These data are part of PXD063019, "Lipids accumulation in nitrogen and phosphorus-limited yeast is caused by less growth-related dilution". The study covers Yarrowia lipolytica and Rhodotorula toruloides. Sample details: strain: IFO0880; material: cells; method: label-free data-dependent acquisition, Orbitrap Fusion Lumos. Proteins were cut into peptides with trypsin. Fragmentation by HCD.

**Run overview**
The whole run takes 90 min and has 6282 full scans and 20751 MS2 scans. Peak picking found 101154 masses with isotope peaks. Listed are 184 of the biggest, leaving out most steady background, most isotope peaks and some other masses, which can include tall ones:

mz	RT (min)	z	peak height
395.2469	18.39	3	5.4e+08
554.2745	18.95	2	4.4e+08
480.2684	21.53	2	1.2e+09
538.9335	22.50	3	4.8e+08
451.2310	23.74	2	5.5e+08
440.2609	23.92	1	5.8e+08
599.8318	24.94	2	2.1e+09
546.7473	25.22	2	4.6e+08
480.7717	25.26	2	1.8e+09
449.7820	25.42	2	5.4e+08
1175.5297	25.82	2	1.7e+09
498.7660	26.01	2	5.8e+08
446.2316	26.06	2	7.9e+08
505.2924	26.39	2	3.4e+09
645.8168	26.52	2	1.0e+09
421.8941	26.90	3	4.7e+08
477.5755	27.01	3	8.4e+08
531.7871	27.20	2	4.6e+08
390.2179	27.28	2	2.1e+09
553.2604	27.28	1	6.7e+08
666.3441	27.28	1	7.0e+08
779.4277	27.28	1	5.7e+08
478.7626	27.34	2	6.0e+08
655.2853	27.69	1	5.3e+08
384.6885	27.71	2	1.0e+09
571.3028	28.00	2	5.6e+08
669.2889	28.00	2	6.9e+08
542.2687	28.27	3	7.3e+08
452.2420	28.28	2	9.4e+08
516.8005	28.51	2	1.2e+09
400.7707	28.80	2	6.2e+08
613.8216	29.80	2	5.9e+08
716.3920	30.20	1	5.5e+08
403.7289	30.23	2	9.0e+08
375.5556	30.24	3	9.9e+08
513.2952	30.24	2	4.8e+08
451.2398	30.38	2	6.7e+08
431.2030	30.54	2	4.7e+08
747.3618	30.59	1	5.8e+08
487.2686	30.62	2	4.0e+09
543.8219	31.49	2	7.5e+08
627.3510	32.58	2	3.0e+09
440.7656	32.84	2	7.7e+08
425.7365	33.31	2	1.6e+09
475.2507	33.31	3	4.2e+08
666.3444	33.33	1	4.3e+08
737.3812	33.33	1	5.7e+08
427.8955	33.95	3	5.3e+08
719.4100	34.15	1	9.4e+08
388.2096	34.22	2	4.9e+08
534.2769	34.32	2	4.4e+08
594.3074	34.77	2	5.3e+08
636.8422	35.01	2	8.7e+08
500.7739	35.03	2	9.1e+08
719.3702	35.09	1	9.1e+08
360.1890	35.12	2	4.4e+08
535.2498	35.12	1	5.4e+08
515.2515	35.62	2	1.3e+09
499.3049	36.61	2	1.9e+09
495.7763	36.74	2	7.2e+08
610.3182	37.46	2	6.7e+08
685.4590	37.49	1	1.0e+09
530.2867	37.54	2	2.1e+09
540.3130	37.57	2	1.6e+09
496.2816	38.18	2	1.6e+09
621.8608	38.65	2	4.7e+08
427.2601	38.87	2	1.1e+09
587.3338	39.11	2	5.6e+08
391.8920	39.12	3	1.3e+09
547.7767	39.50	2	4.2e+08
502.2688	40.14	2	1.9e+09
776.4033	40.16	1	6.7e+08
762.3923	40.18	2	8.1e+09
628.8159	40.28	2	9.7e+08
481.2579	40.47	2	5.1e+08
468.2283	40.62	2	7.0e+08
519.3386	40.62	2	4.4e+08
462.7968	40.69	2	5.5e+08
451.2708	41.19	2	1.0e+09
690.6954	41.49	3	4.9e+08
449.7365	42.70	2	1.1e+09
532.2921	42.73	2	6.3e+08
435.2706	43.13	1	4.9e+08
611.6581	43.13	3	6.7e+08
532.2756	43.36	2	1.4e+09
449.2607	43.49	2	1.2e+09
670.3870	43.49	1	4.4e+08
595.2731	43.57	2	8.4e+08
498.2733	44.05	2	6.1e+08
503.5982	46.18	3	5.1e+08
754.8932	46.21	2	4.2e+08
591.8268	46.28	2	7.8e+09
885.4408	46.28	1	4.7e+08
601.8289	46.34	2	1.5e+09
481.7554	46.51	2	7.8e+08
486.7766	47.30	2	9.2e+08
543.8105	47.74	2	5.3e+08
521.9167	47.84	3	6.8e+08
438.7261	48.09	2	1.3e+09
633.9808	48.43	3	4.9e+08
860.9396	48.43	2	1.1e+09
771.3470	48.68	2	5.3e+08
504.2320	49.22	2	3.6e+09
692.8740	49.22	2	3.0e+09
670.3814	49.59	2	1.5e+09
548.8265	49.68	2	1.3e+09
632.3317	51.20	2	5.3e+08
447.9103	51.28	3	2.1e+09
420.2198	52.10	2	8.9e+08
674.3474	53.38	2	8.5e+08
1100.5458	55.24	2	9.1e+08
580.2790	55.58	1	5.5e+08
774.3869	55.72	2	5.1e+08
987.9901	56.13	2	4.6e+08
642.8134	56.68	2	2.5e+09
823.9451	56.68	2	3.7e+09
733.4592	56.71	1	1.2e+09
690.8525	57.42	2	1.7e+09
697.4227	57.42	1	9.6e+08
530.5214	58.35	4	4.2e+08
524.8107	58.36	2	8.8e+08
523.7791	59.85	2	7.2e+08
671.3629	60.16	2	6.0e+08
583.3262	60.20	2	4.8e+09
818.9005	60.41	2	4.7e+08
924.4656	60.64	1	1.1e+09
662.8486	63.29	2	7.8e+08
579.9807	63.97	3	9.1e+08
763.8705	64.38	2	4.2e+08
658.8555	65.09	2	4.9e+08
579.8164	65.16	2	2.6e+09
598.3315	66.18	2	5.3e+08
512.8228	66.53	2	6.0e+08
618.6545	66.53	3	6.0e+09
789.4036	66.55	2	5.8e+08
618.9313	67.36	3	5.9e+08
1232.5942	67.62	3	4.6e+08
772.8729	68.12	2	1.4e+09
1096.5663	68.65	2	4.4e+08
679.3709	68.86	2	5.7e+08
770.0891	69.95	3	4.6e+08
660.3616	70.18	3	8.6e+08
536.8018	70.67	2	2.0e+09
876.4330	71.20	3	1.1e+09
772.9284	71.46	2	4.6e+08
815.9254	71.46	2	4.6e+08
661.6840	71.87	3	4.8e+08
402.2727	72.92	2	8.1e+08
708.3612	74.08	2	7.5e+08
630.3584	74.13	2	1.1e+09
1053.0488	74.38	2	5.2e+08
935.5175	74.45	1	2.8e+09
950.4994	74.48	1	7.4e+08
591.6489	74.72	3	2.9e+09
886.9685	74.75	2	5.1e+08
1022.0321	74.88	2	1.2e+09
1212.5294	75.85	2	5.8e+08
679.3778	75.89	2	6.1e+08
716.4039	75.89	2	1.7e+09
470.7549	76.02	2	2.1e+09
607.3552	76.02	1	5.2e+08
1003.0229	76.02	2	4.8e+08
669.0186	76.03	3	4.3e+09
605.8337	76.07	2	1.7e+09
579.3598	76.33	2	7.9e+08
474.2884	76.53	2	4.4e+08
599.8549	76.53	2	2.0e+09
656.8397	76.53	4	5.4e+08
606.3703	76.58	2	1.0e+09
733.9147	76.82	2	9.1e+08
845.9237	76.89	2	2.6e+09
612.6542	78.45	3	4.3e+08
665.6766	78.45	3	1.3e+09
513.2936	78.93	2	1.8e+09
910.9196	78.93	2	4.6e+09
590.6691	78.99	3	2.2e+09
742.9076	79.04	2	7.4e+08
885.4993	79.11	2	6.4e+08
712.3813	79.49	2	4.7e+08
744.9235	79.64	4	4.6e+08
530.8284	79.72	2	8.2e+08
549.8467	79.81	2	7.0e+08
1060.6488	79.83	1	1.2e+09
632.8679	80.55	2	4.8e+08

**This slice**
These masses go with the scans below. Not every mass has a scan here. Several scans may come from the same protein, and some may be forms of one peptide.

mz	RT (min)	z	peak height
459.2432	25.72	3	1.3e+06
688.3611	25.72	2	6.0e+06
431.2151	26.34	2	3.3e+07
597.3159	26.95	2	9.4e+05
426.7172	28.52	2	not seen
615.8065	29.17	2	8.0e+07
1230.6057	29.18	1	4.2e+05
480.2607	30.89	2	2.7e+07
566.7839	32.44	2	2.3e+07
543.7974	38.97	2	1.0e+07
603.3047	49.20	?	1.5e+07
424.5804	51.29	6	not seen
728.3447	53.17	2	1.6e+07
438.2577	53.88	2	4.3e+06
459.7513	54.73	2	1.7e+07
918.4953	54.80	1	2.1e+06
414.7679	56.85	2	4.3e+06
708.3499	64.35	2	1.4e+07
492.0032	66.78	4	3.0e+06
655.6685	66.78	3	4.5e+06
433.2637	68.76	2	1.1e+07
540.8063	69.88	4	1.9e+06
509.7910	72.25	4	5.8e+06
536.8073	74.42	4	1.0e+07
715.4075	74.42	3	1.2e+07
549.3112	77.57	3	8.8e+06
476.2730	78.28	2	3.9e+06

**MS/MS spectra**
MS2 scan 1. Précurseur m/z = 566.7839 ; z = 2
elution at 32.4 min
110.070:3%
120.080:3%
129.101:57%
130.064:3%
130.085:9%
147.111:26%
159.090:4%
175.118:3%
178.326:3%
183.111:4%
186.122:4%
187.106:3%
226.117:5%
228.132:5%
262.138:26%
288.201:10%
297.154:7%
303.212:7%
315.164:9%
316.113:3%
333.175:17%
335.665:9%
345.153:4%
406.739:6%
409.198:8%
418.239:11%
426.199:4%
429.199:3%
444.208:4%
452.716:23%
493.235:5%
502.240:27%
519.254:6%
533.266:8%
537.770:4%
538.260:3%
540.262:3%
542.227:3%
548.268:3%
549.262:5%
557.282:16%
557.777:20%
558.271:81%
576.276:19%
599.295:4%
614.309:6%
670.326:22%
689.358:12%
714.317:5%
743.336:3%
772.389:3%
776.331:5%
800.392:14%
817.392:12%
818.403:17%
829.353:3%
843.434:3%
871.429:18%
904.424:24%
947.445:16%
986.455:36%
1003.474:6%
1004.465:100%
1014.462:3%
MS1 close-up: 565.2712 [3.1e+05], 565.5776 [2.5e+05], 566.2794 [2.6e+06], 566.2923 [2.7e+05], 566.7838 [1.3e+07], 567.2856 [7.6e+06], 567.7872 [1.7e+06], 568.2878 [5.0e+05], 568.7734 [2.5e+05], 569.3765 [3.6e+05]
Fragment assignments: 147.111 [y1 +K], 262.138 [y2 +D], 333.175 [y3 +A], 519.254 [y4 +W], 576.276 [y5 +G], 689.358 [y6 +L], 818.403 [y7 +E], 947.445 [y8 +E], 1004.465 [y9 +G], 186.122 [b2 +KG], 315.164 [b3 +E], 444.208 [b4 +E], 614.309 [b6 +LG], 800.392 [b7 +W], 871.429 [b8 +A], 986.455 [b9 +D], 129.101 [y1-H2O], 130.085 [y1-NH3], 297.154 [b3-H2O], 426.199 [b4-H2O], 540.262 [b5-NH3], 843.434 [a8], 557.777 [prec-H2O++], 558.271 [prec-NH3++], 316.113 [GEE internal], 429.199 [GEEL internal], 159.090 [imm W]
Likeliest peptide: KGEELGWADK (confidence 99%)

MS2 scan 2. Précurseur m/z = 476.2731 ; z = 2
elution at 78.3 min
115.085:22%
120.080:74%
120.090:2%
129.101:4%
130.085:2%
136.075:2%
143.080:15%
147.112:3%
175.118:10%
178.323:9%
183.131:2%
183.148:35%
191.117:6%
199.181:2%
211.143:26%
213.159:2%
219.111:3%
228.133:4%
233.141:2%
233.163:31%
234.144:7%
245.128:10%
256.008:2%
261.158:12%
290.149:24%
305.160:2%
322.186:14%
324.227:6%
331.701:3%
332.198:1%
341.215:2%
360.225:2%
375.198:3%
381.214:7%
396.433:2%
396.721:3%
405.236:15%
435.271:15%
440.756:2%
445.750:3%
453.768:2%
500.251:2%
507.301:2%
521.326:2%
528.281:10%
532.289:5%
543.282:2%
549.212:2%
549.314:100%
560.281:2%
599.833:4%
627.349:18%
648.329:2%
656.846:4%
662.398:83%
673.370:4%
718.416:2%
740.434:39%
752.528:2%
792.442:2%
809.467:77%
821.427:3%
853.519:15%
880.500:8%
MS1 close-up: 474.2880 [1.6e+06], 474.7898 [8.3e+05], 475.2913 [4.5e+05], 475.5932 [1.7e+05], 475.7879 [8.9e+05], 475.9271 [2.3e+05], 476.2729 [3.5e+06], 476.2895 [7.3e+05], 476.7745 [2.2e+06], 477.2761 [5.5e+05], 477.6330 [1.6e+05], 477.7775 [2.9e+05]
Fragment assignments: 175.118 [y1 +R], 322.186 [y2 +F], 435.271 [y3 +L], 549.314 [y4 +N], 662.398 [y5 +L], 331.701 [y5++], 809.467 [y6 +F], 405.236 [y6++], 880.500 [y7 +A], 440.756 [y7++], 143.080 [b2 +AA], 290.149 [b3 +F], 305.160 [y2-NH3], 532.289 [y4-NH3], 792.442 [y6-NH3], 396.721 [y6-NH3++], 500.251 [b5-NH3], 115.085 [a2], 191.117 [AF-CO internal], 219.111 [AF internal], 228.133 [LN internal], 233.163 [FL-CO internal], 261.158 [FL internal], 332.198 [AFL internal], 341.215 [LNL internal], 120.080 [imm F]
Likeliest peptide: AAFLNLFR (confidence 99%)

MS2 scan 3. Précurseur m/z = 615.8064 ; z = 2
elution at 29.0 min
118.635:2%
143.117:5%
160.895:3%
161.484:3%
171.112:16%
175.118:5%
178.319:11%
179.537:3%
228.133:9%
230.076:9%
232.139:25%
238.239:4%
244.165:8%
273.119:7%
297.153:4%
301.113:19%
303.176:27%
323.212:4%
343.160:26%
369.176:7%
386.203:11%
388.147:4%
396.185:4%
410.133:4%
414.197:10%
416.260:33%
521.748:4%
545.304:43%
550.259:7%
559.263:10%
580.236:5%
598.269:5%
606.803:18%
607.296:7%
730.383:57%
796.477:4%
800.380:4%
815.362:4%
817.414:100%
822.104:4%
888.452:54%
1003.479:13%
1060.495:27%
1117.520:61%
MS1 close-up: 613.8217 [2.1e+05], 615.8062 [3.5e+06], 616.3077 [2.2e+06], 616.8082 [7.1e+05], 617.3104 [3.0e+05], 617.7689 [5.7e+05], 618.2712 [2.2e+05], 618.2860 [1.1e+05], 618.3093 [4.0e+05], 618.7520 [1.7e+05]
Fragment assignments: 175.118 [y1 +R], 232.139 [y2 +G], 303.176 [y3 +A], 416.260 [y4 +L], 545.304 [y5 +E], 730.383 [y7 +NA], 817.414 [y8 +S], 888.452 [y9 +A], 1003.479 [y10 +D], 1060.495 [y11 +G], 1117.520 [y12 +G], 559.263 [y12++], 171.112 [b2 +LG], 228.133 [b3 +G], 343.160 [b4 +D], 414.197 [b5 +A], 800.380 [y8-NH3], 521.748 [y11-H2O++], 550.259 [y12-H2O++], 396.185 [b5-H2O], 143.117 [a2], 386.203 [a5], 606.803 [prec-H2O++], 607.296 [prec-NH3++], 230.076 [GGD internal], 273.119 [ASN internal], 301.113 [GGDA internal], 388.147 [DASN internal]
Likeliest peptide: LGGDASNAELAGR (confidence 99%)

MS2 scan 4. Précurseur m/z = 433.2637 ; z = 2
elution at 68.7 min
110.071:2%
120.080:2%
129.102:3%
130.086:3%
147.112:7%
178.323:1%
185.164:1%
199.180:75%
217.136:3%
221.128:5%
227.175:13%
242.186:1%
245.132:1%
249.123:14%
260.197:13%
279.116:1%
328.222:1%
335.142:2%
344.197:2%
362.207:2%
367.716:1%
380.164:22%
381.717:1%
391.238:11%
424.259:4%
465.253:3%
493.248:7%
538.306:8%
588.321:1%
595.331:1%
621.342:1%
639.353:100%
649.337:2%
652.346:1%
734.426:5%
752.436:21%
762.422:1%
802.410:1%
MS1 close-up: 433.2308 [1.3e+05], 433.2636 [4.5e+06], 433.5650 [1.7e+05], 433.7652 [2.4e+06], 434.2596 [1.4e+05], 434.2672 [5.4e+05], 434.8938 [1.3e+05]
Fragment assignments: 147.112 [y1 +K], 260.197 [y2 +I], 391.238 [y3 +M], 538.306 [y4 +F], 639.353 [y5 +T], 752.436 [y6 +I], 227.175 [b2 +LI], 328.222 [b3 +T], 129.102 [y1-H2O], 130.086 [y1-NH3], 242.186 [y2-H2O], 621.342 [y5-H2O], 734.426 [y6-H2O], 367.716 [y6-H2O++], 588.321 [b5-H2O], 199.180 [a2], 424.259 [prec-H2O++], 217.136 [MI-CO internal], 221.128 [TF-CO internal], 245.132 [MI internal], 249.123 [TF internal], 279.116 [FM internal], 344.197 [ITF-H2O internal], 362.207 [ITF internal], 380.164 [TFM internal], 493.248 [ITFM internal], 120.080 [imm F]
Likeliest peptide: LITFMIK (confidence 99%)

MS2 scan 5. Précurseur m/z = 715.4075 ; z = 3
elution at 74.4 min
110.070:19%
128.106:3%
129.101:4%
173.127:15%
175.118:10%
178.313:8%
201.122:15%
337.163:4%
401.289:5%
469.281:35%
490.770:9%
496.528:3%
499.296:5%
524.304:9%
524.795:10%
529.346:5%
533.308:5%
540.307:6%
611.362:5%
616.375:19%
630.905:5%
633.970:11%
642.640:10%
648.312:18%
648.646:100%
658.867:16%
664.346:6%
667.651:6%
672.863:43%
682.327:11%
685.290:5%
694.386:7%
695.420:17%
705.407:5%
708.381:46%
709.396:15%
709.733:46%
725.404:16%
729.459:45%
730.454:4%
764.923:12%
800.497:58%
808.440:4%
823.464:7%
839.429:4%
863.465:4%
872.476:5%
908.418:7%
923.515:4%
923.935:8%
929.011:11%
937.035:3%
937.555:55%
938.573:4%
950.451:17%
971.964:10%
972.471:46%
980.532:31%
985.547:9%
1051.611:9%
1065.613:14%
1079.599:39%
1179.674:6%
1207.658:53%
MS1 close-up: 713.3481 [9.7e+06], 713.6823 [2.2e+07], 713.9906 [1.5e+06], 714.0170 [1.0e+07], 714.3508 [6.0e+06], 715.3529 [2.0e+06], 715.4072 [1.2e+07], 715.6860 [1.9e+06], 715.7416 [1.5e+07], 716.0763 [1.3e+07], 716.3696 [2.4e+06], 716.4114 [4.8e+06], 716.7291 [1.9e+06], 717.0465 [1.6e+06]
Fragment assignments: 175.118 [y1 +R], 401.289 [y3 +LL], 529.346 [y4 +Q], 616.375 [y5 +S], 729.459 [y6 +L], 800.497 [y7 +A], 937.555 [y8 +H], 469.281 [y8++], 1065.613 [y9 +Q], 533.308 [y9++], 611.362 [y11++ +GV], 725.404 [y13++ +PM], 823.464 [y15++ +PV], 937.035 [y17++ +AR], 201.122 [b2 +SL], 499.296 [b5 +AAR], 695.420 [b7 +PV], 923.515 [b9 +PM], 980.532 [b10 +G], 490.770 [b10++], 1079.599 [b11 +V], 540.307 [b11++], 1207.658 [b12 +Q], 672.863 [b13++ +H], 708.381 [b14++ +A], 764.923 [b15++ +L], 808.440 [b16++ +S], 872.476 [b17++ +Q], 929.011 [b18++ +L], 985.547 [b19++ +L], 524.304 [y9-H2O++], 524.795 [y9-NH3++], 664.346 [b13-NH3++], 863.465 [b17-H2O++], 173.127 [a2], 1051.611 [a11], 709.396 [prec-H2O+++], 709.733 [prec-NH3+++], 337.163 [QHA internal], 110.070 [imm H]
Likeliest peptide: SLAARPVPMGVQHALSQLLR (confidence 99%)

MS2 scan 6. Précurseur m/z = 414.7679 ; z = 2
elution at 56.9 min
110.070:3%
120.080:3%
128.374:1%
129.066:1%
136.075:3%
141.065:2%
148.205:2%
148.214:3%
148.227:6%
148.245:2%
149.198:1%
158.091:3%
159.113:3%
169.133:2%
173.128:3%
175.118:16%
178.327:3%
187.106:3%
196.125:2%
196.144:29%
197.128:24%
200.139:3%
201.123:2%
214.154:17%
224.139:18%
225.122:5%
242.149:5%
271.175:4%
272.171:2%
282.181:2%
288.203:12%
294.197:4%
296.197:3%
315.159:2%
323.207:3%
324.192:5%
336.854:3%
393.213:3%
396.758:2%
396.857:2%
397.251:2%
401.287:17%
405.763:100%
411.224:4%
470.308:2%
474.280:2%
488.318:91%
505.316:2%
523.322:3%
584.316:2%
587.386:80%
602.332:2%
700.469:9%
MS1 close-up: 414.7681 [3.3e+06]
Fragment assignments: 175.118 [y1 +R], 288.203 [y2 +L], 401.287 [y3 +L], 488.318 [y4 +S], 587.386 [y5 +V], 294.197 [y5++], 700.469 [y6 +L], 242.149 [b2 +QL], 158.091 [y1-NH3], 271.175 [y2-NH3], 470.308 [y4-H2O], 224.139 [b2-H2O], 225.122 [b2-NH3], 323.207 [b3-H2O], 324.192 [b3-NH3], 411.224 [b4-NH3], 523.322 [b5-H2O], 214.154 [a2], 405.763 [prec-H2O++], 159.113 [VS-CO internal], 173.128 [SL-CO internal], 187.106 [VS internal], 201.123 [SL internal]
Likeliest peptide: QLVSLLR (confidence 99%)

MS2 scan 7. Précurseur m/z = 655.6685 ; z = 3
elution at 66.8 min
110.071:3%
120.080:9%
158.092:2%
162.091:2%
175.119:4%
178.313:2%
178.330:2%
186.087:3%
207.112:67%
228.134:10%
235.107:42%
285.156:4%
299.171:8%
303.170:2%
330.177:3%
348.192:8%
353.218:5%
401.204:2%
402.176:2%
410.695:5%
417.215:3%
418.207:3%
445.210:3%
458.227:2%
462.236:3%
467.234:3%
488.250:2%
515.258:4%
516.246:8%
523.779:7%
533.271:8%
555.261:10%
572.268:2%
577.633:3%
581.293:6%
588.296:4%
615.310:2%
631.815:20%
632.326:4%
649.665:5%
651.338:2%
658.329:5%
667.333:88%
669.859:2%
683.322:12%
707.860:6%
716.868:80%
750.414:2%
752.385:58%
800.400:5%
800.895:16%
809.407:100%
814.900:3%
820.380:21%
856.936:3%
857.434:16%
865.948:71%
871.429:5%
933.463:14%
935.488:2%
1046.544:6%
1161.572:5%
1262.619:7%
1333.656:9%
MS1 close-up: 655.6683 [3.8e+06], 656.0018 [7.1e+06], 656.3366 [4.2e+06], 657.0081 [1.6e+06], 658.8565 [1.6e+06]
Fragment assignments: 175.119 [y1 +R], 418.207 [y3 +NE], 555.261 [y4 +H], 683.322 [y5 +Q], 820.380 [y6 +H], 410.695 [y6++], 933.463 [y7 +I], 467.234 [y7++], 1046.544 [y8 +I], 523.779 [y8++], 1161.572 [y9 +D], 581.293 [y9++], 1262.619 [y10 +T], 631.815 [y10++], 1333.656 [y11 +A], 667.333 [y11++], 716.868 [y12++ +V], 752.385 [y13++ +A], 809.407 [y14++ +N], 865.948 [y15++ +L], 577.633 [y15+++], 235.107 [b2 +SF], 348.192 [b3 +L], 462.236 [b4 +N], 533.271 [b5 +A], 158.092 [y1-NH3], 402.176 [y6-NH3++], 458.227 [y7-H2O++], 658.329 [y11-H2O++], 707.860 [y12-H2O++], 800.400 [y14-H2O++], 800.895 [y14-NH3++], 856.936 [y15-H2O++], 857.434 [y15-NH3++], 330.177 [b3-H2O], 445.210 [b4-NH3], 515.258 [b5-H2O], 516.246 [b5-NH3], 615.310 [b6-NH3], 207.112 [a2], 649.665 [prec-H2O+++], 186.087 [NA internal], 228.134 [LN internal], 285.156 [NAV internal], 299.171 [LNA internal], 401.204 [ATDI internal], 110.071 [imm H], 120.080 [imm F]
Likeliest peptide: SFLNAVATDIIHQHNER (confidence 99%)

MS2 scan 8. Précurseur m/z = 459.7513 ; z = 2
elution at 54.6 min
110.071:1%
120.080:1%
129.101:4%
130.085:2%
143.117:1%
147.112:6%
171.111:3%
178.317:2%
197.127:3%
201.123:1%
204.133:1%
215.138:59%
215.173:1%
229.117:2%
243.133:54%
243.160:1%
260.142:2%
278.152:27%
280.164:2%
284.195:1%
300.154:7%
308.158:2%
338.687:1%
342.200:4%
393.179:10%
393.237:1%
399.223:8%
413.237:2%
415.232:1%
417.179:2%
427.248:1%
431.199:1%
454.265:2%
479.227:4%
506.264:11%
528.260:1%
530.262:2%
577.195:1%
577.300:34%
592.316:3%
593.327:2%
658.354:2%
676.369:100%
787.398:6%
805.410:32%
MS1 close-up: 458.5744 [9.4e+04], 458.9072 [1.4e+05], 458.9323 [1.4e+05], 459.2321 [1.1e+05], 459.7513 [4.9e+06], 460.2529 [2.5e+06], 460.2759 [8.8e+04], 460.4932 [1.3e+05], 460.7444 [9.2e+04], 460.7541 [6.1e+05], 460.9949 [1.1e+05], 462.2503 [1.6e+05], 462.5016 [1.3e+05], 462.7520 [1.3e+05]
Fragment assignments: 147.112 [y1 +K], 278.152 [y2 +M], 393.179 [y3 +D], 506.264 [y4 +L], 577.300 [y5 +A], 676.369 [y6 +V], 338.687 [y6++], 805.410 [y7 +E], 243.133 [b2 +LE], 342.200 [b3 +V], 413.237 [b4 +A], 129.101 [y1-H2O], 130.085 [y1-NH3], 260.142 [y2-H2O], 658.354 [y6-H2O], 787.398 [y7-H2O], 215.138 [a2], 143.117 [VA-CO internal], 171.111 [VA internal], 201.123 [EV-CO internal], 229.117 [EV internal], 284.195 [VAL internal], 300.154 [EVA internal], 399.223 [VALD internal]
Likeliest peptide: LEVALDMK (confidence 99%)

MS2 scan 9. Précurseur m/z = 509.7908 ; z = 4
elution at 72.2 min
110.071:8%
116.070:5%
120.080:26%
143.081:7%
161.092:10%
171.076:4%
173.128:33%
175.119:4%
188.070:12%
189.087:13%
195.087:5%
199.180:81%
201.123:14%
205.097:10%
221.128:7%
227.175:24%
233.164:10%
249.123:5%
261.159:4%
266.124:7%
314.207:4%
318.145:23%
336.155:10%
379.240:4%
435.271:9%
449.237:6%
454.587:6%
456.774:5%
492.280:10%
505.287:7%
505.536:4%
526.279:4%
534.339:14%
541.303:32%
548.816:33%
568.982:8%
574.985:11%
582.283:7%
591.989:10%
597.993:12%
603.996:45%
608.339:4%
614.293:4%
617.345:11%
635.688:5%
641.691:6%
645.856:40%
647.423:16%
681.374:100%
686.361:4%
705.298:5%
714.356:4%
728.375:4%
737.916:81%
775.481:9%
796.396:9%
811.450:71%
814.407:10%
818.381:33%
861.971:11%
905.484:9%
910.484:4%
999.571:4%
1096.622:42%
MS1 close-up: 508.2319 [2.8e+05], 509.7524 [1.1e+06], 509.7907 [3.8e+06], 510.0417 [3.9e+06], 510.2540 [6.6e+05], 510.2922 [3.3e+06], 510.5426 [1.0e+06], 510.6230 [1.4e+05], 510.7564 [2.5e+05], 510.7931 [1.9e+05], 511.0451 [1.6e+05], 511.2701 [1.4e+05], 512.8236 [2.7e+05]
Fragment assignments: 175.119 [y1 +R], 435.271 [y3 +FL], 534.339 [y4 +V], 647.423 [y5 +L], 775.481 [y6 +Q], 456.774 [y7++ +H], 999.571 [y8 +S], 1096.622 [y9 +P], 548.816 [y9++], 617.345 [y10++ +H], 645.856 [y11++ +G], 681.374 [y12++ +A], 454.587 [y12+++], 737.916 [y13++ +L], 492.280 [y13+++], 811.450 [y14++ +F], 541.303 [y14+++], 861.971 [y15++ +T], 574.985 [y15+++], 905.484 [y16++ +S], 603.996 [y16+++], 641.691 [y17+++ +L], 227.175 [b2 +LL], 314.207 [b3 +S], 608.339 [y10-H2O++], 686.361 [b13-H2O++], 199.180 [a2], 505.287 [prec-H2O++++], 505.536 [prec-NH3++++], 161.092 [ST-CO internal], 171.076 [ST-H2O internal], 173.128 [LS-CO internal], 189.087 [ST internal], 195.087 [GH internal], 201.123 [LS internal], 221.128 [TF-CO internal], 233.164 [FL-CO internal], 249.123 [TF internal], 261.159 [FL internal], 266.124 [HQ internal], 318.145 [STF-H2O internal], 336.155 [STF internal], 449.237 [LSTF internal], 110.071 [imm H], 120.080 [imm F]
Likeliest peptide: LLSTFLAGHPSHQLVFLR (confidence 99%)

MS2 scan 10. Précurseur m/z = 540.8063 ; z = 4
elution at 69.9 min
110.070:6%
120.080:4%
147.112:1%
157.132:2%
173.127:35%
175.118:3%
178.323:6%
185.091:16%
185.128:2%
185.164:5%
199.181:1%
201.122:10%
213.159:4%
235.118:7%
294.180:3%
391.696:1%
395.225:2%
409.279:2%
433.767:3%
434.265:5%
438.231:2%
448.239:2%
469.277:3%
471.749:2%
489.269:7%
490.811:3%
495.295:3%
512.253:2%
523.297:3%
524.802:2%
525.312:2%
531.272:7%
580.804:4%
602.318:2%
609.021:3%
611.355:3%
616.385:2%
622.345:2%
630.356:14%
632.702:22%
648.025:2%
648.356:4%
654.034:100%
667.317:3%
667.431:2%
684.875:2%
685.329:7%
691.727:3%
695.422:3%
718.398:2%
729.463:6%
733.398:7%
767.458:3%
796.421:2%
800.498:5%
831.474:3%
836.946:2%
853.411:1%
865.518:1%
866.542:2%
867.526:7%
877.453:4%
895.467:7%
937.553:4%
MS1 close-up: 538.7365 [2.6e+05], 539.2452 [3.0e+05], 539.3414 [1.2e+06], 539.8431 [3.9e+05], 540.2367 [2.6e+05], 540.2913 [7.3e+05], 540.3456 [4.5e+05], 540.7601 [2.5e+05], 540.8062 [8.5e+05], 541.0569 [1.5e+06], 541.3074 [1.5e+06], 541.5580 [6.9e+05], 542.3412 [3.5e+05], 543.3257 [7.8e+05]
Relative to scan 5, this peptide measures about 16.00 Da heavier. Shared peaks include scan 5's b7, y1, y5, y6, y7, y8, y8++ and y11++. Moved by the same mass, divided by the ion's charge: that scan's y13++ to 733.398, y15++ to 831.474.
Fragment assignments: 175.118 [y1 +R], 616.385 [y5], 729.463 [y6 +L], 800.498 [y7 +A], 937.553 [y8 +H], 469.277 [y8++], 611.355 [y11++ +GVQ], 684.875 [y12++ +M(+15.99)], 733.398 [y13++ +P], 489.269 [y13+++], 831.474 [y15++ +PV], 630.356 [y17+++ +AR], 654.034 [y18+++ +A], 691.727 [y19+++ +L], 201.122 [b2 +SL], 695.422 [b7], 524.802 [y9-NH3++], 173.127 [a2], 157.132 [LA-CO internal], 185.128 [LA internal], 294.180 [PVP internal], 110.070 [imm H]
Likeliest peptide: SLAARPVPM(+15.99)GVQHALSQLLR (confidence 99%)

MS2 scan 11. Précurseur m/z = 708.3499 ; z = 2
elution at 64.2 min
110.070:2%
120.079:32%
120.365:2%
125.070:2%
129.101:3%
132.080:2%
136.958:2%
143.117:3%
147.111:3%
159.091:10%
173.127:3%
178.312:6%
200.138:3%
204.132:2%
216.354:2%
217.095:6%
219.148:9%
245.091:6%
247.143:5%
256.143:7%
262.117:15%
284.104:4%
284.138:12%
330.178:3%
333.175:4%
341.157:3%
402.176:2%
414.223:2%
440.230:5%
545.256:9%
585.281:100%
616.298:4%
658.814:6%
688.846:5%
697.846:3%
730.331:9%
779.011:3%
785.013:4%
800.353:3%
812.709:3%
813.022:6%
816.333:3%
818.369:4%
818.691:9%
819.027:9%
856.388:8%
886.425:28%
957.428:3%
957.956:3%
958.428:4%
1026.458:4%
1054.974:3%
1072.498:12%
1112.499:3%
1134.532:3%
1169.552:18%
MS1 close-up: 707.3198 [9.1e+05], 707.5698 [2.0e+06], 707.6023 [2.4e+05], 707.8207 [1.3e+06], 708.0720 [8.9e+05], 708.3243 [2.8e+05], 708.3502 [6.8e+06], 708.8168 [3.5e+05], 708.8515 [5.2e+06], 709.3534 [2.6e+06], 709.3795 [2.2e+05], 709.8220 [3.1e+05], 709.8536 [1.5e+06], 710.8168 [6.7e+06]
Fragment assignments: 147.111 [y1 +K], 204.132 [y2 +G], 333.175 [y3 +E], 545.256 [y5 +PD], 616.298 [y6 +A], 730.331 [y7 +N], 886.425 [y9 +GV], 1072.498 [y10 +W], 1169.552 [y11 +P], 585.281 [y11++], 658.814 [y12++ +F], 247.143 [b2 +VF], 129.101 [y1-H2O], 219.148 [a2], 256.143 [PW-CO internal], 284.138 [PW internal], 341.157 [PWG internal], 440.230 [PWGV internal], 120.079 [imm F], 159.091 [imm W]
Likeliest peptide: VFPWGVNAPDEGK (confidence 99%)

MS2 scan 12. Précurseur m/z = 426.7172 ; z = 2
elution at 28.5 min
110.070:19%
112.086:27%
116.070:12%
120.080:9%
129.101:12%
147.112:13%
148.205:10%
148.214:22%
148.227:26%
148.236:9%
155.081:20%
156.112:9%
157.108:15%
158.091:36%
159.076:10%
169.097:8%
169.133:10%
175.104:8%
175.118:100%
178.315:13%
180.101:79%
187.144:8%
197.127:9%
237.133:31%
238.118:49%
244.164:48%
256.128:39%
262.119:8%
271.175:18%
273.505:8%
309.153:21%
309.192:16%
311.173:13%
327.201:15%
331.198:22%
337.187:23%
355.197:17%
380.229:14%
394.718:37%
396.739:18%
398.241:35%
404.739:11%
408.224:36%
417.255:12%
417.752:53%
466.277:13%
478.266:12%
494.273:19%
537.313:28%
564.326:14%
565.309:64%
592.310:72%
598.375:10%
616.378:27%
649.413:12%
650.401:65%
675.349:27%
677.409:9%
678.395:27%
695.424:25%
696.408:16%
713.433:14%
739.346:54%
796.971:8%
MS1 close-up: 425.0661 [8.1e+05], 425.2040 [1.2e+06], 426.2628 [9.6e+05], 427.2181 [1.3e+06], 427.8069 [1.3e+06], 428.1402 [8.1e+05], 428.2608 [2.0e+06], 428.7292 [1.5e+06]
Fragment assignments: 147.112 [y1 +K], 244.164 [y2 +P], 331.198 [y3 +S], 478.266 [y4 +F], 592.310 [y5 +N], 739.346 [y6 +M(+15.99)], 129.101 [y1-H2O], 675.349 [y6-CH4SO], 197.127 [b2-CH4SO], 311.173 [b3-CH4SO], 394.718 [prec-CH4SO++], 120.080 [imm F]
Likeliest peptide: LM(+15.99)NFSPK (confidence 90%)

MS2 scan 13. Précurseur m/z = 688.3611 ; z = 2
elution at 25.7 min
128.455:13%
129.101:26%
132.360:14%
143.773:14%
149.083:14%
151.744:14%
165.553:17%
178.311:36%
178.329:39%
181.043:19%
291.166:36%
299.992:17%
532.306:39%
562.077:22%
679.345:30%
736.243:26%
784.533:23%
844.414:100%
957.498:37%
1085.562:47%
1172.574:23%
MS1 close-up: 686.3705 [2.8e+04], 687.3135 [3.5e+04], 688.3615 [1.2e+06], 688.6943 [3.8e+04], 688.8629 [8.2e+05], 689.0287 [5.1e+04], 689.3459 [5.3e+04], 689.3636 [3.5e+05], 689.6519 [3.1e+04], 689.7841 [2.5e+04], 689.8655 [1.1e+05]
Fragment assignments: 291.166 [y3 +SGK], 532.306 [y5 +IQ], 844.414 [b7], 957.498 [b8 +I], 1085.562 [b9 +Q], 1172.574 [b10 +S], 129.101 [y1-H2O], 679.345 [prec-H2O++]
Likeliest peptide: TRQETLDIQSGK (confidence 90%)

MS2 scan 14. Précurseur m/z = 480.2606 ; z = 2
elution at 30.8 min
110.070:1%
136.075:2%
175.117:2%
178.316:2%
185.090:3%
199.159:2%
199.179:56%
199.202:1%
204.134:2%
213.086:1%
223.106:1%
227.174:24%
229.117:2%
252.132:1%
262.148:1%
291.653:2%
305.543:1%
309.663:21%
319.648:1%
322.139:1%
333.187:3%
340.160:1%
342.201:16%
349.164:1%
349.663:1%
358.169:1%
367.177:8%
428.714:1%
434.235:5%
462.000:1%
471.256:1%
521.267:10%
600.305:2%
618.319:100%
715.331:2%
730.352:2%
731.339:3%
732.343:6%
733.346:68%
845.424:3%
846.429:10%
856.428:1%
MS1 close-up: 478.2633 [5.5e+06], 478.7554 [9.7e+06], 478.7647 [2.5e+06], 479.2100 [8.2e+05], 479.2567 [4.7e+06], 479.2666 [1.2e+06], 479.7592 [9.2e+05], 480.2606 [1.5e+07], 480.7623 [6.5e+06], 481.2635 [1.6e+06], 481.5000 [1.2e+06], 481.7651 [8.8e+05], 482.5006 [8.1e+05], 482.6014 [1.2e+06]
Fragment assignments: 175.117 [y1 +R], 262.148 [y2 +S], 618.319 [y5 +DLQ], 309.663 [y5++], 733.346 [y6 +D], 367.177 [y6++], 846.429 [y7 +L], 227.174 [b2 +LL], 342.201 [b3 +D], 600.305 [y5-H2O], 715.331 [y6-H2O], 358.169 [y6-H2O++], 199.179 [a2], 471.256 [prec-H2O++], 229.117 [LD internal]
Likeliest peptide: LLDDLQSR (confidence 75%)

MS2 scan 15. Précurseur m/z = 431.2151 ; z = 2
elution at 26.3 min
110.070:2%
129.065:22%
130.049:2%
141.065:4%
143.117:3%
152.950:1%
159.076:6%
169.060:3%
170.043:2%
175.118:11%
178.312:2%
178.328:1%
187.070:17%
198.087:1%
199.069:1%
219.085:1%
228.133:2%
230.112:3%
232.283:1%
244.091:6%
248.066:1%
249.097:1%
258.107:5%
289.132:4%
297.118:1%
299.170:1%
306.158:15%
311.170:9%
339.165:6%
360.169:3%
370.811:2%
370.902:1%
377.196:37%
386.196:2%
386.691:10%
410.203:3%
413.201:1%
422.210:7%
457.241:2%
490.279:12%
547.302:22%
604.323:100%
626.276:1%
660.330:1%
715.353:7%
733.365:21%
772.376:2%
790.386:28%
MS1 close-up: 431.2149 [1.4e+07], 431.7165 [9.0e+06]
Fragment assignments: 175.118 [y1 +R], 306.158 [y2 +M], 377.196 [y3 +A], 490.279 [y4 +L], 547.302 [y5 +G], 604.323 [y6 +G], 733.365 [y7 +E], 790.386 [y8 +G], 129.065 [b2 +AG], 258.107 [b3 +E], 289.132 [y2-NH3], 360.169 [y3-NH3], 715.353 [y7-H2O], 772.376 [y8-H2O], 386.691 [y8-H2O++], 297.118 [b4-H2O], 230.112 [a3], 422.210 [prec-H2O++], 159.076 [GE-CO internal], 169.060 [GE-H2O internal], 187.070 [GE internal], 228.133 [GGL internal], 244.091 [GEG internal], 299.170 [GGLA internal]
Likeliest peptide: AGEGGLAMR (confidence 99%)

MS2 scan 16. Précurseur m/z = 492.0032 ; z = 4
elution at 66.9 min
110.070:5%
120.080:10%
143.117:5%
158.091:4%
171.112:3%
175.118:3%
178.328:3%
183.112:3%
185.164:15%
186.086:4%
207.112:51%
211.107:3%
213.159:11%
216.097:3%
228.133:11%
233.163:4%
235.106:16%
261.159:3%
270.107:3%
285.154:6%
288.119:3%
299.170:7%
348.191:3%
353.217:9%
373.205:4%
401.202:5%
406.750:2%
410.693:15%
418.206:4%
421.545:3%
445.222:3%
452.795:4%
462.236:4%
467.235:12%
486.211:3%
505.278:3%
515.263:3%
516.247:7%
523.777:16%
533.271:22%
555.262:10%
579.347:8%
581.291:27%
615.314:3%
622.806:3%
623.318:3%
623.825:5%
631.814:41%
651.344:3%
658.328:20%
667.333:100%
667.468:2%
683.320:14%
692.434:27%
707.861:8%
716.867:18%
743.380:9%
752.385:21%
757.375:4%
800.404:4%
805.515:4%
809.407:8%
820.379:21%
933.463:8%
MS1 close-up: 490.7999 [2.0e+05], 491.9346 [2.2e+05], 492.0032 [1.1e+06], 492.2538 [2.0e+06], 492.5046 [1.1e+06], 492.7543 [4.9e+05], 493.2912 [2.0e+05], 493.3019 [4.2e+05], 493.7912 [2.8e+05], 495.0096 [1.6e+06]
Same neutral mass as scan 7, in a different charge state and at about the same time. Recurring here: scan 7's y7++, y8++, y9++, y10++, y11++, y12++, y13++ and y14++.
Fragment assignments: 175.118 [y1 +R], 418.206 [y3 +NE], 555.262 [y4 +H], 683.320 [y5 +Q], 820.379 [y6 +H], 410.693 [y6++], 933.463 [y7 +I], 467.235 [y7++], 523.777 [y8++ +I], 581.291 [y9++ +D], 631.814 [y10++ +T], 421.545 [y10+++], 667.333 [y11++ +A], 445.222 [y11+++], 716.867 [y12++ +V], 752.385 [y13++ +A], 809.407 [y14++ +N], 235.106 [b2 +SF], 348.191 [b3 +L], 462.236 [b4 +N], 533.271 [b5 +A], 158.091 [y1-NH3], 622.806 [y10-H2O++], 658.328 [y11-H2O++], 707.861 [y12-H2O++], 743.380 [y13-H2O++], 800.404 [y14-H2O++], 515.263 [b5-H2O], 516.247 [b5-NH3], 615.314 [b6-NH3], 207.112 [a2], 505.278 [a5], 143.117 [AV-CO internal], 171.112 [AV internal], 186.086 [NA internal], 228.133 [LN internal], 233.163 [FL-CO internal], 261.159 [FL internal], 270.107 [ATD-H2O internal], 285.154 [NAV internal], 288.119 [ATD internal], 299.170 [LNA internal], 401.202 [ATDI internal], 110.070 [imm H], 120.080 [imm F]
Likeliest peptide: SFLNAVATDIIHQHNER (confidence 99%)

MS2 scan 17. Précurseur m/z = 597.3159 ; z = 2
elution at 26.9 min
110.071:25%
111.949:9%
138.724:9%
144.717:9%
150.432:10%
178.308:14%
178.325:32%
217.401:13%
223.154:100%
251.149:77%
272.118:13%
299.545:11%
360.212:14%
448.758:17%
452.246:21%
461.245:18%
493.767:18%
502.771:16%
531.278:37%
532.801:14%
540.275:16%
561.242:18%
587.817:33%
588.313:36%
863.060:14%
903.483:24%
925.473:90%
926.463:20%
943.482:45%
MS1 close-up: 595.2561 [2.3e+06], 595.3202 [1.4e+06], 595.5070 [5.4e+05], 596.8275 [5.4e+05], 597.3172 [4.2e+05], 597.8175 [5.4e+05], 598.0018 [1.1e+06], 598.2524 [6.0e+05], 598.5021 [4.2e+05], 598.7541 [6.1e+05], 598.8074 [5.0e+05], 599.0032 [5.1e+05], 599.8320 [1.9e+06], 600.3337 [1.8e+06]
Fragment assignments: none
Likeliest peptide: no confident match

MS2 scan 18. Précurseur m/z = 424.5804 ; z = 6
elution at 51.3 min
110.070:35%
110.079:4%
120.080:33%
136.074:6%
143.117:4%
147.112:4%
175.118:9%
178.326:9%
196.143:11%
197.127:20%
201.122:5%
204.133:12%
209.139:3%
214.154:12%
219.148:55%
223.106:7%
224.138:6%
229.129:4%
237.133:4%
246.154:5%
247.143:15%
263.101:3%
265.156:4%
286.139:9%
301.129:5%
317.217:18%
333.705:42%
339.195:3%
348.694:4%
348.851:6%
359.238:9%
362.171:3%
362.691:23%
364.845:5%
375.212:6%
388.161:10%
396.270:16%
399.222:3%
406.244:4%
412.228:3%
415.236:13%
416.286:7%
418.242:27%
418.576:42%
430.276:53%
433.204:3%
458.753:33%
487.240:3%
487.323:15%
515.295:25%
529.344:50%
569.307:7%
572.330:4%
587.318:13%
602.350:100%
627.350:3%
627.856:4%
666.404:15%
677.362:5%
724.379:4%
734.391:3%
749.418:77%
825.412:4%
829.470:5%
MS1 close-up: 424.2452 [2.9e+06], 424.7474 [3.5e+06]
Fragment assignments: none
Likeliest peptide: unknown

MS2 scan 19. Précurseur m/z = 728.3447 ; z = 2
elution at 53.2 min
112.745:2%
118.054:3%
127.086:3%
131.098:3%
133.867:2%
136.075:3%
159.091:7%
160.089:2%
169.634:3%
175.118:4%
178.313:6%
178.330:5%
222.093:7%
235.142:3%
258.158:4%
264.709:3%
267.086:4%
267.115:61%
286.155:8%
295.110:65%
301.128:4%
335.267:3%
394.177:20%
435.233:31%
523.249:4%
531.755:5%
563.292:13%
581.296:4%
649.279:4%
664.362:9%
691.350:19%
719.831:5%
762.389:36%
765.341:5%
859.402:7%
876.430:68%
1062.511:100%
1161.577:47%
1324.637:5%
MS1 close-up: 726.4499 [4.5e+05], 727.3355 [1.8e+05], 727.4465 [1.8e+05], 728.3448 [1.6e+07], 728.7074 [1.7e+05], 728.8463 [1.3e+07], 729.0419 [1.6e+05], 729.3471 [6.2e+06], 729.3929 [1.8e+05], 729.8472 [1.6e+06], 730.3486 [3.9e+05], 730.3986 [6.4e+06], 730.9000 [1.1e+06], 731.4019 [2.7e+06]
Fragment assignments: 175.118 [y1 +R], 435.233 [y3 +PY], 563.292 [y4 +Q], 691.350 [y5 +Q], 762.389 [y6 +A], 876.430 [y7 +N], 1062.511 [y8 +W], 531.755 [y8++], 1161.577 [y9 +V], 581.296 [y9++], 1324.637 [y10 +Y], 295.110 [b2 +MY], 394.177 [b3 +V], 765.341 [b6 +WNA], 859.402 [y7-NH3], 523.249 [y8-NH3++], 267.115 [a2], 719.831 [prec-NH3++], 258.158 [VW-CO internal], 286.155 [VW internal], 301.128 [WN internal], 136.075 [imm Y], 159.091 [imm W]
Likeliest peptide: MYVWNAQQPYR (confidence 99%)

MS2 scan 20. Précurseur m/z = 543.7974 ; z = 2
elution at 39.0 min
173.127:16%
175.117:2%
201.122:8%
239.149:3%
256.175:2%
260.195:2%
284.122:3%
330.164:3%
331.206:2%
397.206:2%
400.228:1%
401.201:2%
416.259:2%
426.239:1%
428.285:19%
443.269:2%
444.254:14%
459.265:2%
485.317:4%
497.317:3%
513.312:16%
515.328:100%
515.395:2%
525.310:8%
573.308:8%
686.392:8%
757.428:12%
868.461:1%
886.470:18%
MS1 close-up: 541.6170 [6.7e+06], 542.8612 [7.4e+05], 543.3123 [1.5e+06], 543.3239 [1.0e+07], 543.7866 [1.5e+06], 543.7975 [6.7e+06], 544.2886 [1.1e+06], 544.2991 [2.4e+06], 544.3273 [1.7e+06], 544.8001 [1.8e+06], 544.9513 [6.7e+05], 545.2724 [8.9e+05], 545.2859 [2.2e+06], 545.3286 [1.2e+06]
Fragment assignments: 175.117 [y1 +R], 331.206 [y3 +GV], 459.265 [y4 +Q], 573.308 [y5 +N], 686.392 [y6 +L], 757.428 [y7 +A], 886.470 [y8 +E], 201.122 [b2 +SL], 330.164 [b3 +E], 401.201 [b4 +A], 256.175 [y2-H2O], 868.461 [y8-H2O], 173.127 [a2]
Likeliest peptide: SLEALNQGVR (confidence 99%)

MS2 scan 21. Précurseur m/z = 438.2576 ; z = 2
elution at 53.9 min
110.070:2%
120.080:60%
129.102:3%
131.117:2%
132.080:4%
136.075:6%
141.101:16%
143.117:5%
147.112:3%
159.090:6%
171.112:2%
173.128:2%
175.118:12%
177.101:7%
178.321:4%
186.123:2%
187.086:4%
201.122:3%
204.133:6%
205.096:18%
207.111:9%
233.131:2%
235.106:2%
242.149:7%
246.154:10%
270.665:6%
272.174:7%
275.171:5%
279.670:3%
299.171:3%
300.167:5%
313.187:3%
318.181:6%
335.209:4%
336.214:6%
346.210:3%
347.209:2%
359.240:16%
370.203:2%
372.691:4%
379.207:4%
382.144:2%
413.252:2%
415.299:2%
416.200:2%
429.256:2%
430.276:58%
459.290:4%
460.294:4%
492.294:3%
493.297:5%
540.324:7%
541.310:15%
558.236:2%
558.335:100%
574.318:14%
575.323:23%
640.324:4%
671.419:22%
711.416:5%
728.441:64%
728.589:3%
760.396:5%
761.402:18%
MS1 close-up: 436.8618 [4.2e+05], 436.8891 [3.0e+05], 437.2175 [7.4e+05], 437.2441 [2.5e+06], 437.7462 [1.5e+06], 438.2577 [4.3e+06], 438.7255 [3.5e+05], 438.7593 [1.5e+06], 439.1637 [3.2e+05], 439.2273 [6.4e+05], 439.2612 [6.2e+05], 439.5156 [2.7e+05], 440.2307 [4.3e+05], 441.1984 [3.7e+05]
Fragment assignments: 175.118 [y1 +R], 246.154 [y2 +A], 359.240 [y3 +L], 430.276 [y4 +A], 558.335 [y5 +Q], 279.670 [y5++], 671.419 [y6 +I], 336.214 [y6++], 728.441 [y7 +G], 205.096 [b2 +FG], 318.181 [b3 +I], 413.252 [y4-NH3], 541.310 [y5-NH3], 711.416 [y7-NH3], 187.086 [b2-H2O], 300.167 [b3-H2O], 177.101 [a2], 429.256 [prec-H2O++], 143.117 [GI-CO internal], 171.112 [GI internal], 242.149 [IQ internal], 299.171 [GIQ internal], 313.187 [IQA internal], 120.080 [imm F]
Likeliest peptide: FGIQALAR (confidence 99%)
Likely interfering peptide: LWDLAAGK (2+, m/z 437.24): 147.112 [y1], 204.133 [y2], 275.171 [y3], 346.210 [y4], 459.290 [y5], 574.318 [y6], 760.396 [y7]

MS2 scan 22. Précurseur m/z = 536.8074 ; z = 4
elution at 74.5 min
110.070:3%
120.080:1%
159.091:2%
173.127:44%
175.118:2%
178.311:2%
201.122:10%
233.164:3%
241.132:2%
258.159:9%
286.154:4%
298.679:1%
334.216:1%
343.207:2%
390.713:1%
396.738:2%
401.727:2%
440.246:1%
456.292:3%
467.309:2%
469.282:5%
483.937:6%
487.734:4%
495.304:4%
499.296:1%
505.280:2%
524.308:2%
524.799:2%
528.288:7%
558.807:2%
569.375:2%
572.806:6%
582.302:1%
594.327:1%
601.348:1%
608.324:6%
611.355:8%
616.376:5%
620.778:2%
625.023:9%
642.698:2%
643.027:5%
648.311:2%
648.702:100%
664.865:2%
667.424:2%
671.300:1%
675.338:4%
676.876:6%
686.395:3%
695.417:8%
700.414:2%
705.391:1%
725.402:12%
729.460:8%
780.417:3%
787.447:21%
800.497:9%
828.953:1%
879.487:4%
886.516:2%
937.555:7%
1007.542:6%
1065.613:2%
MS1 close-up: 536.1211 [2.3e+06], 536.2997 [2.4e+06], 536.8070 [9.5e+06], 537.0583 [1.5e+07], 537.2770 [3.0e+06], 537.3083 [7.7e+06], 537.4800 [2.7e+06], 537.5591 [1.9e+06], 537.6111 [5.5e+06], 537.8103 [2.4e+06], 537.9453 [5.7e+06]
The same neutral mass as scan 5, at another charge and at about the same time. The peaks in common include scan 5's y5, y6, y7, y8, y8++, y9, y11++ and y13++.
Fragment assignments: 175.118 [y1 +R], 616.376 [y5], 729.460 [y6 +L], 800.497 [y7 +A], 937.555 [y8 +H], 469.282 [y8++], 1065.613 [y9 +Q], 611.355 [y11++ +GV], 676.876 [y12++ +M], 725.402 [y13++ +P], 483.937 [y13+++], 601.348 [y16+++ +RPV], 625.023 [y17+++ +A], 648.702 [y18+++ +A], 686.395 [y19+++ +L], 201.122 [b2 +SL], 499.296 [b5 +AAR], 298.679 [b6++ +P], 695.417 [b7 +V], 396.738 [b8++ +P], 524.308 [y9-H2O++], 524.799 [y9-NH3++], 173.127 [a2], 667.424 [a7], 110.070 [imm H]
Likeliest peptide: SLAARPVPMGVQHALSQLLR (confidence 99%)
Likely interfering peptide: WVSMLLPAR (2+, m/z 536.80): 286.154 [b2], 343.207 [y3], 456.292 [y4], 569.375 [y5], 700.414 [y6], 787.447 [y7], 886.516 [y8]

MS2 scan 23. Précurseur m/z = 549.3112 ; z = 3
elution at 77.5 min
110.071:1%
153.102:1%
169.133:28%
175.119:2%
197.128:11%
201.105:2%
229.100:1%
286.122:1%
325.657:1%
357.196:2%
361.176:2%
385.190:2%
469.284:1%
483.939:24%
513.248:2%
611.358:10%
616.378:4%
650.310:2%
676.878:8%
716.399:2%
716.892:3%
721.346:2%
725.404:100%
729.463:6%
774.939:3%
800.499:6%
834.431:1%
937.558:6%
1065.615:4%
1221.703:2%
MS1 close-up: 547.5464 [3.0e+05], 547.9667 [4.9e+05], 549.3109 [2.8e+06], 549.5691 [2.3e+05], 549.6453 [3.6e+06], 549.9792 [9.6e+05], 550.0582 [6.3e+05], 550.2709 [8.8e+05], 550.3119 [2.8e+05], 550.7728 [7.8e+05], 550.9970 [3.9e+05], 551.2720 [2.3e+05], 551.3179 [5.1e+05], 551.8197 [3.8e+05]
Relative to scan 22, the neutral mass is about 498.29 Da lighter. The peaks in common include scan 22's y7, y8, y8++, y9, y11++, y12++, y13++ and y13+++. Shifted by that mass: that scan's b7 to 197.128 (b2 here).
Fragment assignments: 175.119 [y1 +R], 616.378 [y5], 729.463 [y6 +L], 800.499 [y7 +A], 937.558 [y8 +H], 469.284 [y8++], 1065.615 [y9 +Q], 1221.703 [y11 +GV], 611.358 [y11++], 676.878 [y12++ +M], 725.404 [y13++ +P], 483.939 [y13+++], 774.939 [y14++ +V], 197.128 [b2 +PV], 716.399 [y13-H2O++], 716.892 [y13-NH3++], 169.133 [a2], 201.105 [PM-CO internal], 229.100 [PM internal], 286.122 [PMG internal], 385.190 [VPMG internal], 513.248 [PMGVQ internal], 650.310 [PMGVQH internal], 110.071 [imm H]
Likeliest peptide: PVPMGVQHALSQLLR (confidence 99%)

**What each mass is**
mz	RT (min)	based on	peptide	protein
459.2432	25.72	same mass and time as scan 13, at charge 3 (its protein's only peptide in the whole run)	TRQETLDIQSGK	BY PROTMAP: gi|647399027|emb|CDR43391.1| RHTO0S08e01288g1_1 [Rhodosporidium toruloides] (A0A0K3CEB5) (rests on one peptide)
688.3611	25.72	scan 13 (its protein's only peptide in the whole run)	TRQETLDIQSGK	BY PROTMAP: gi|647399027|emb|CDR43391.1| RHTO0S08e01288g1_1 [Rhodosporidium toruloides] (A0A0K3CEB5) (rests on one peptide)
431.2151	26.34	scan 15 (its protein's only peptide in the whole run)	AGEGGLAMR	Bulb-type lectin domain-containing protein (A0A2T0AF01) (rests on one peptide)
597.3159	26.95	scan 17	unassigned	-
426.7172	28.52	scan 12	LM(+15.99)NFSPK	General negative regulator of transcription subunit 1 (A0A2T0AC32)
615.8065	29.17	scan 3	LGGDASNAELAGR	General negative regulator of transcription subunit 1 (A0A2T0AC32)
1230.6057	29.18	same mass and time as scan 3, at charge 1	LGGDASNAELAGR	General negative regulator of transcription subunit 1 (A0A2T0AC32)
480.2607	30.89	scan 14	LLDDLQSR (uncertain)	a variant or close relative of General negative regulator of transcription subunit 1 (A0A2T0AC32), if the peptide is right
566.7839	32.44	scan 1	KGEELGWADK	BY PROTMAP: gi|472580420|gb|EMS18224.1| inositol/phosphatidylinositol phosphatase [Rhodosporidium toruloides NP11] gi|647403672|emb|CDR49756.1| RHTO0S32e00188g1_1 [Rhodosporidium toruloides] (A0A0K3CND0)
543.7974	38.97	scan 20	SLEALNQGVR	General negative regulator of transcription subunit 1 (A0A2T0AC32)
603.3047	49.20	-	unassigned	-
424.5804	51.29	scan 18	unassigned	-
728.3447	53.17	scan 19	MYVWNAQQPYR	Extracellular metalloproteinase (A0A0K3C9K7)
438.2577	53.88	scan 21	FGIQALAR	General negative regulator of transcription subunit 1 (A0A2T0AC32)
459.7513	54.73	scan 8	LEVALDMK	Regulation oftranslational elongation-related protein (A0A511KNF5)
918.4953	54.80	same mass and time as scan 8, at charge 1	LEVALDMK	Regulation oftranslational elongation-related protein (A0A511KNF5)
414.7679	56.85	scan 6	QLVSLLR	General negative regulator of transcription subunit 1 (A0A2T0AC32)
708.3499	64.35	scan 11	VFPWGVNAPDEGK	Extracellular metalloproteinase (A0A0K3C9K7)
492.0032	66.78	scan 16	SFLNAVATDIIHQHNER	Regulation oftranslational elongation-related protein (A0A511KNF5)
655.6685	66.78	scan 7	SFLNAVATDIIHQHNER	Regulation oftranslational elongation-related protein (A0A511KNF5)
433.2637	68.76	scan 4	LITFMIK	General negative regulator of transcription subunit 1 (A0A2T0AC32)
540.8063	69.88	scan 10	SLAARPVPM(+15.99)GVQHALSQLLR	General negative regulator of transcription subunit 1 (A0A2T0AC32)
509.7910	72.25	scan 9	LLSTFLAGHPSHQLVFLR	General negative regulator of transcription subunit 1 (A0A2T0AC32)
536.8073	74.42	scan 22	SLAARPVPMGVQHALSQLLR	General negative regulator of transcription subunit 1 (A0A2T0AC32)
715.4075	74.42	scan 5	SLAARPVPMGVQHALSQLLR	General negative regulator of transcription subunit 1 (A0A2T0AC32)
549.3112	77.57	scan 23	PVPMGVQHALSQLLR	General negative regulator of transcription subunit 1 (A0A2T0AC32)
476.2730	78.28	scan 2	AAFLNLFR	BY PROTMAP: gi|472580420|gb|EMS18224.1| inositol/phosphatidylinositol phosphatase [Rhodosporidium toruloides NP11] gi|647403672|emb|CDR49756.1| RHTO0S32e00188g1_1 [Rhodosporidium toruloides] (A0A0K3CND0)

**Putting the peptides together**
- Scans 1 and 2: 2 peptides of BY PROTMAP: gi|472580420|gb|EMS18224.1| inositol/phosphatidylinositol phosphatase [Rhodosporidium toruloides NP11] gi|647403672|emb|CDR49756.1| RHTO0S32e00188g1_1 [Rhodosporidium toruloides] (FGENESH: predicted gene_16.26, A0A0K3CND0). These scans cover residues 446-453 and 524-533 of its 658 residues.
- Scans 3, 4, 5, 6, 9, 10, 12, 20, 21, 22 and 23: 9 peptides of General negative regulator of transcription subunit 1 (AAT19DRAFT_13623, A0A2T0AC32). These scans cover residues 233-245, 283-300, 452-458, 580-587, 1424-1433, 1555-1561, 1683-1689 and 1940-1959 of its 2001 residues. Scan 14 may belong here too.
- Scans 7, 8 and 16: 2 peptides of Regulation oftranslational elongation-related protein (Rt10032_c17g5927, A0A511KNF5). These scans cover residues 90-97 and 427-443 of its 752 residues.
- Scans 11 and 19: 2 peptides of Extracellular metalloproteinase (FGENESH: predicted gene_2.342, A0A0K3C9K7). These scans cover residues 425-437 and 600-610 of its 873 residues.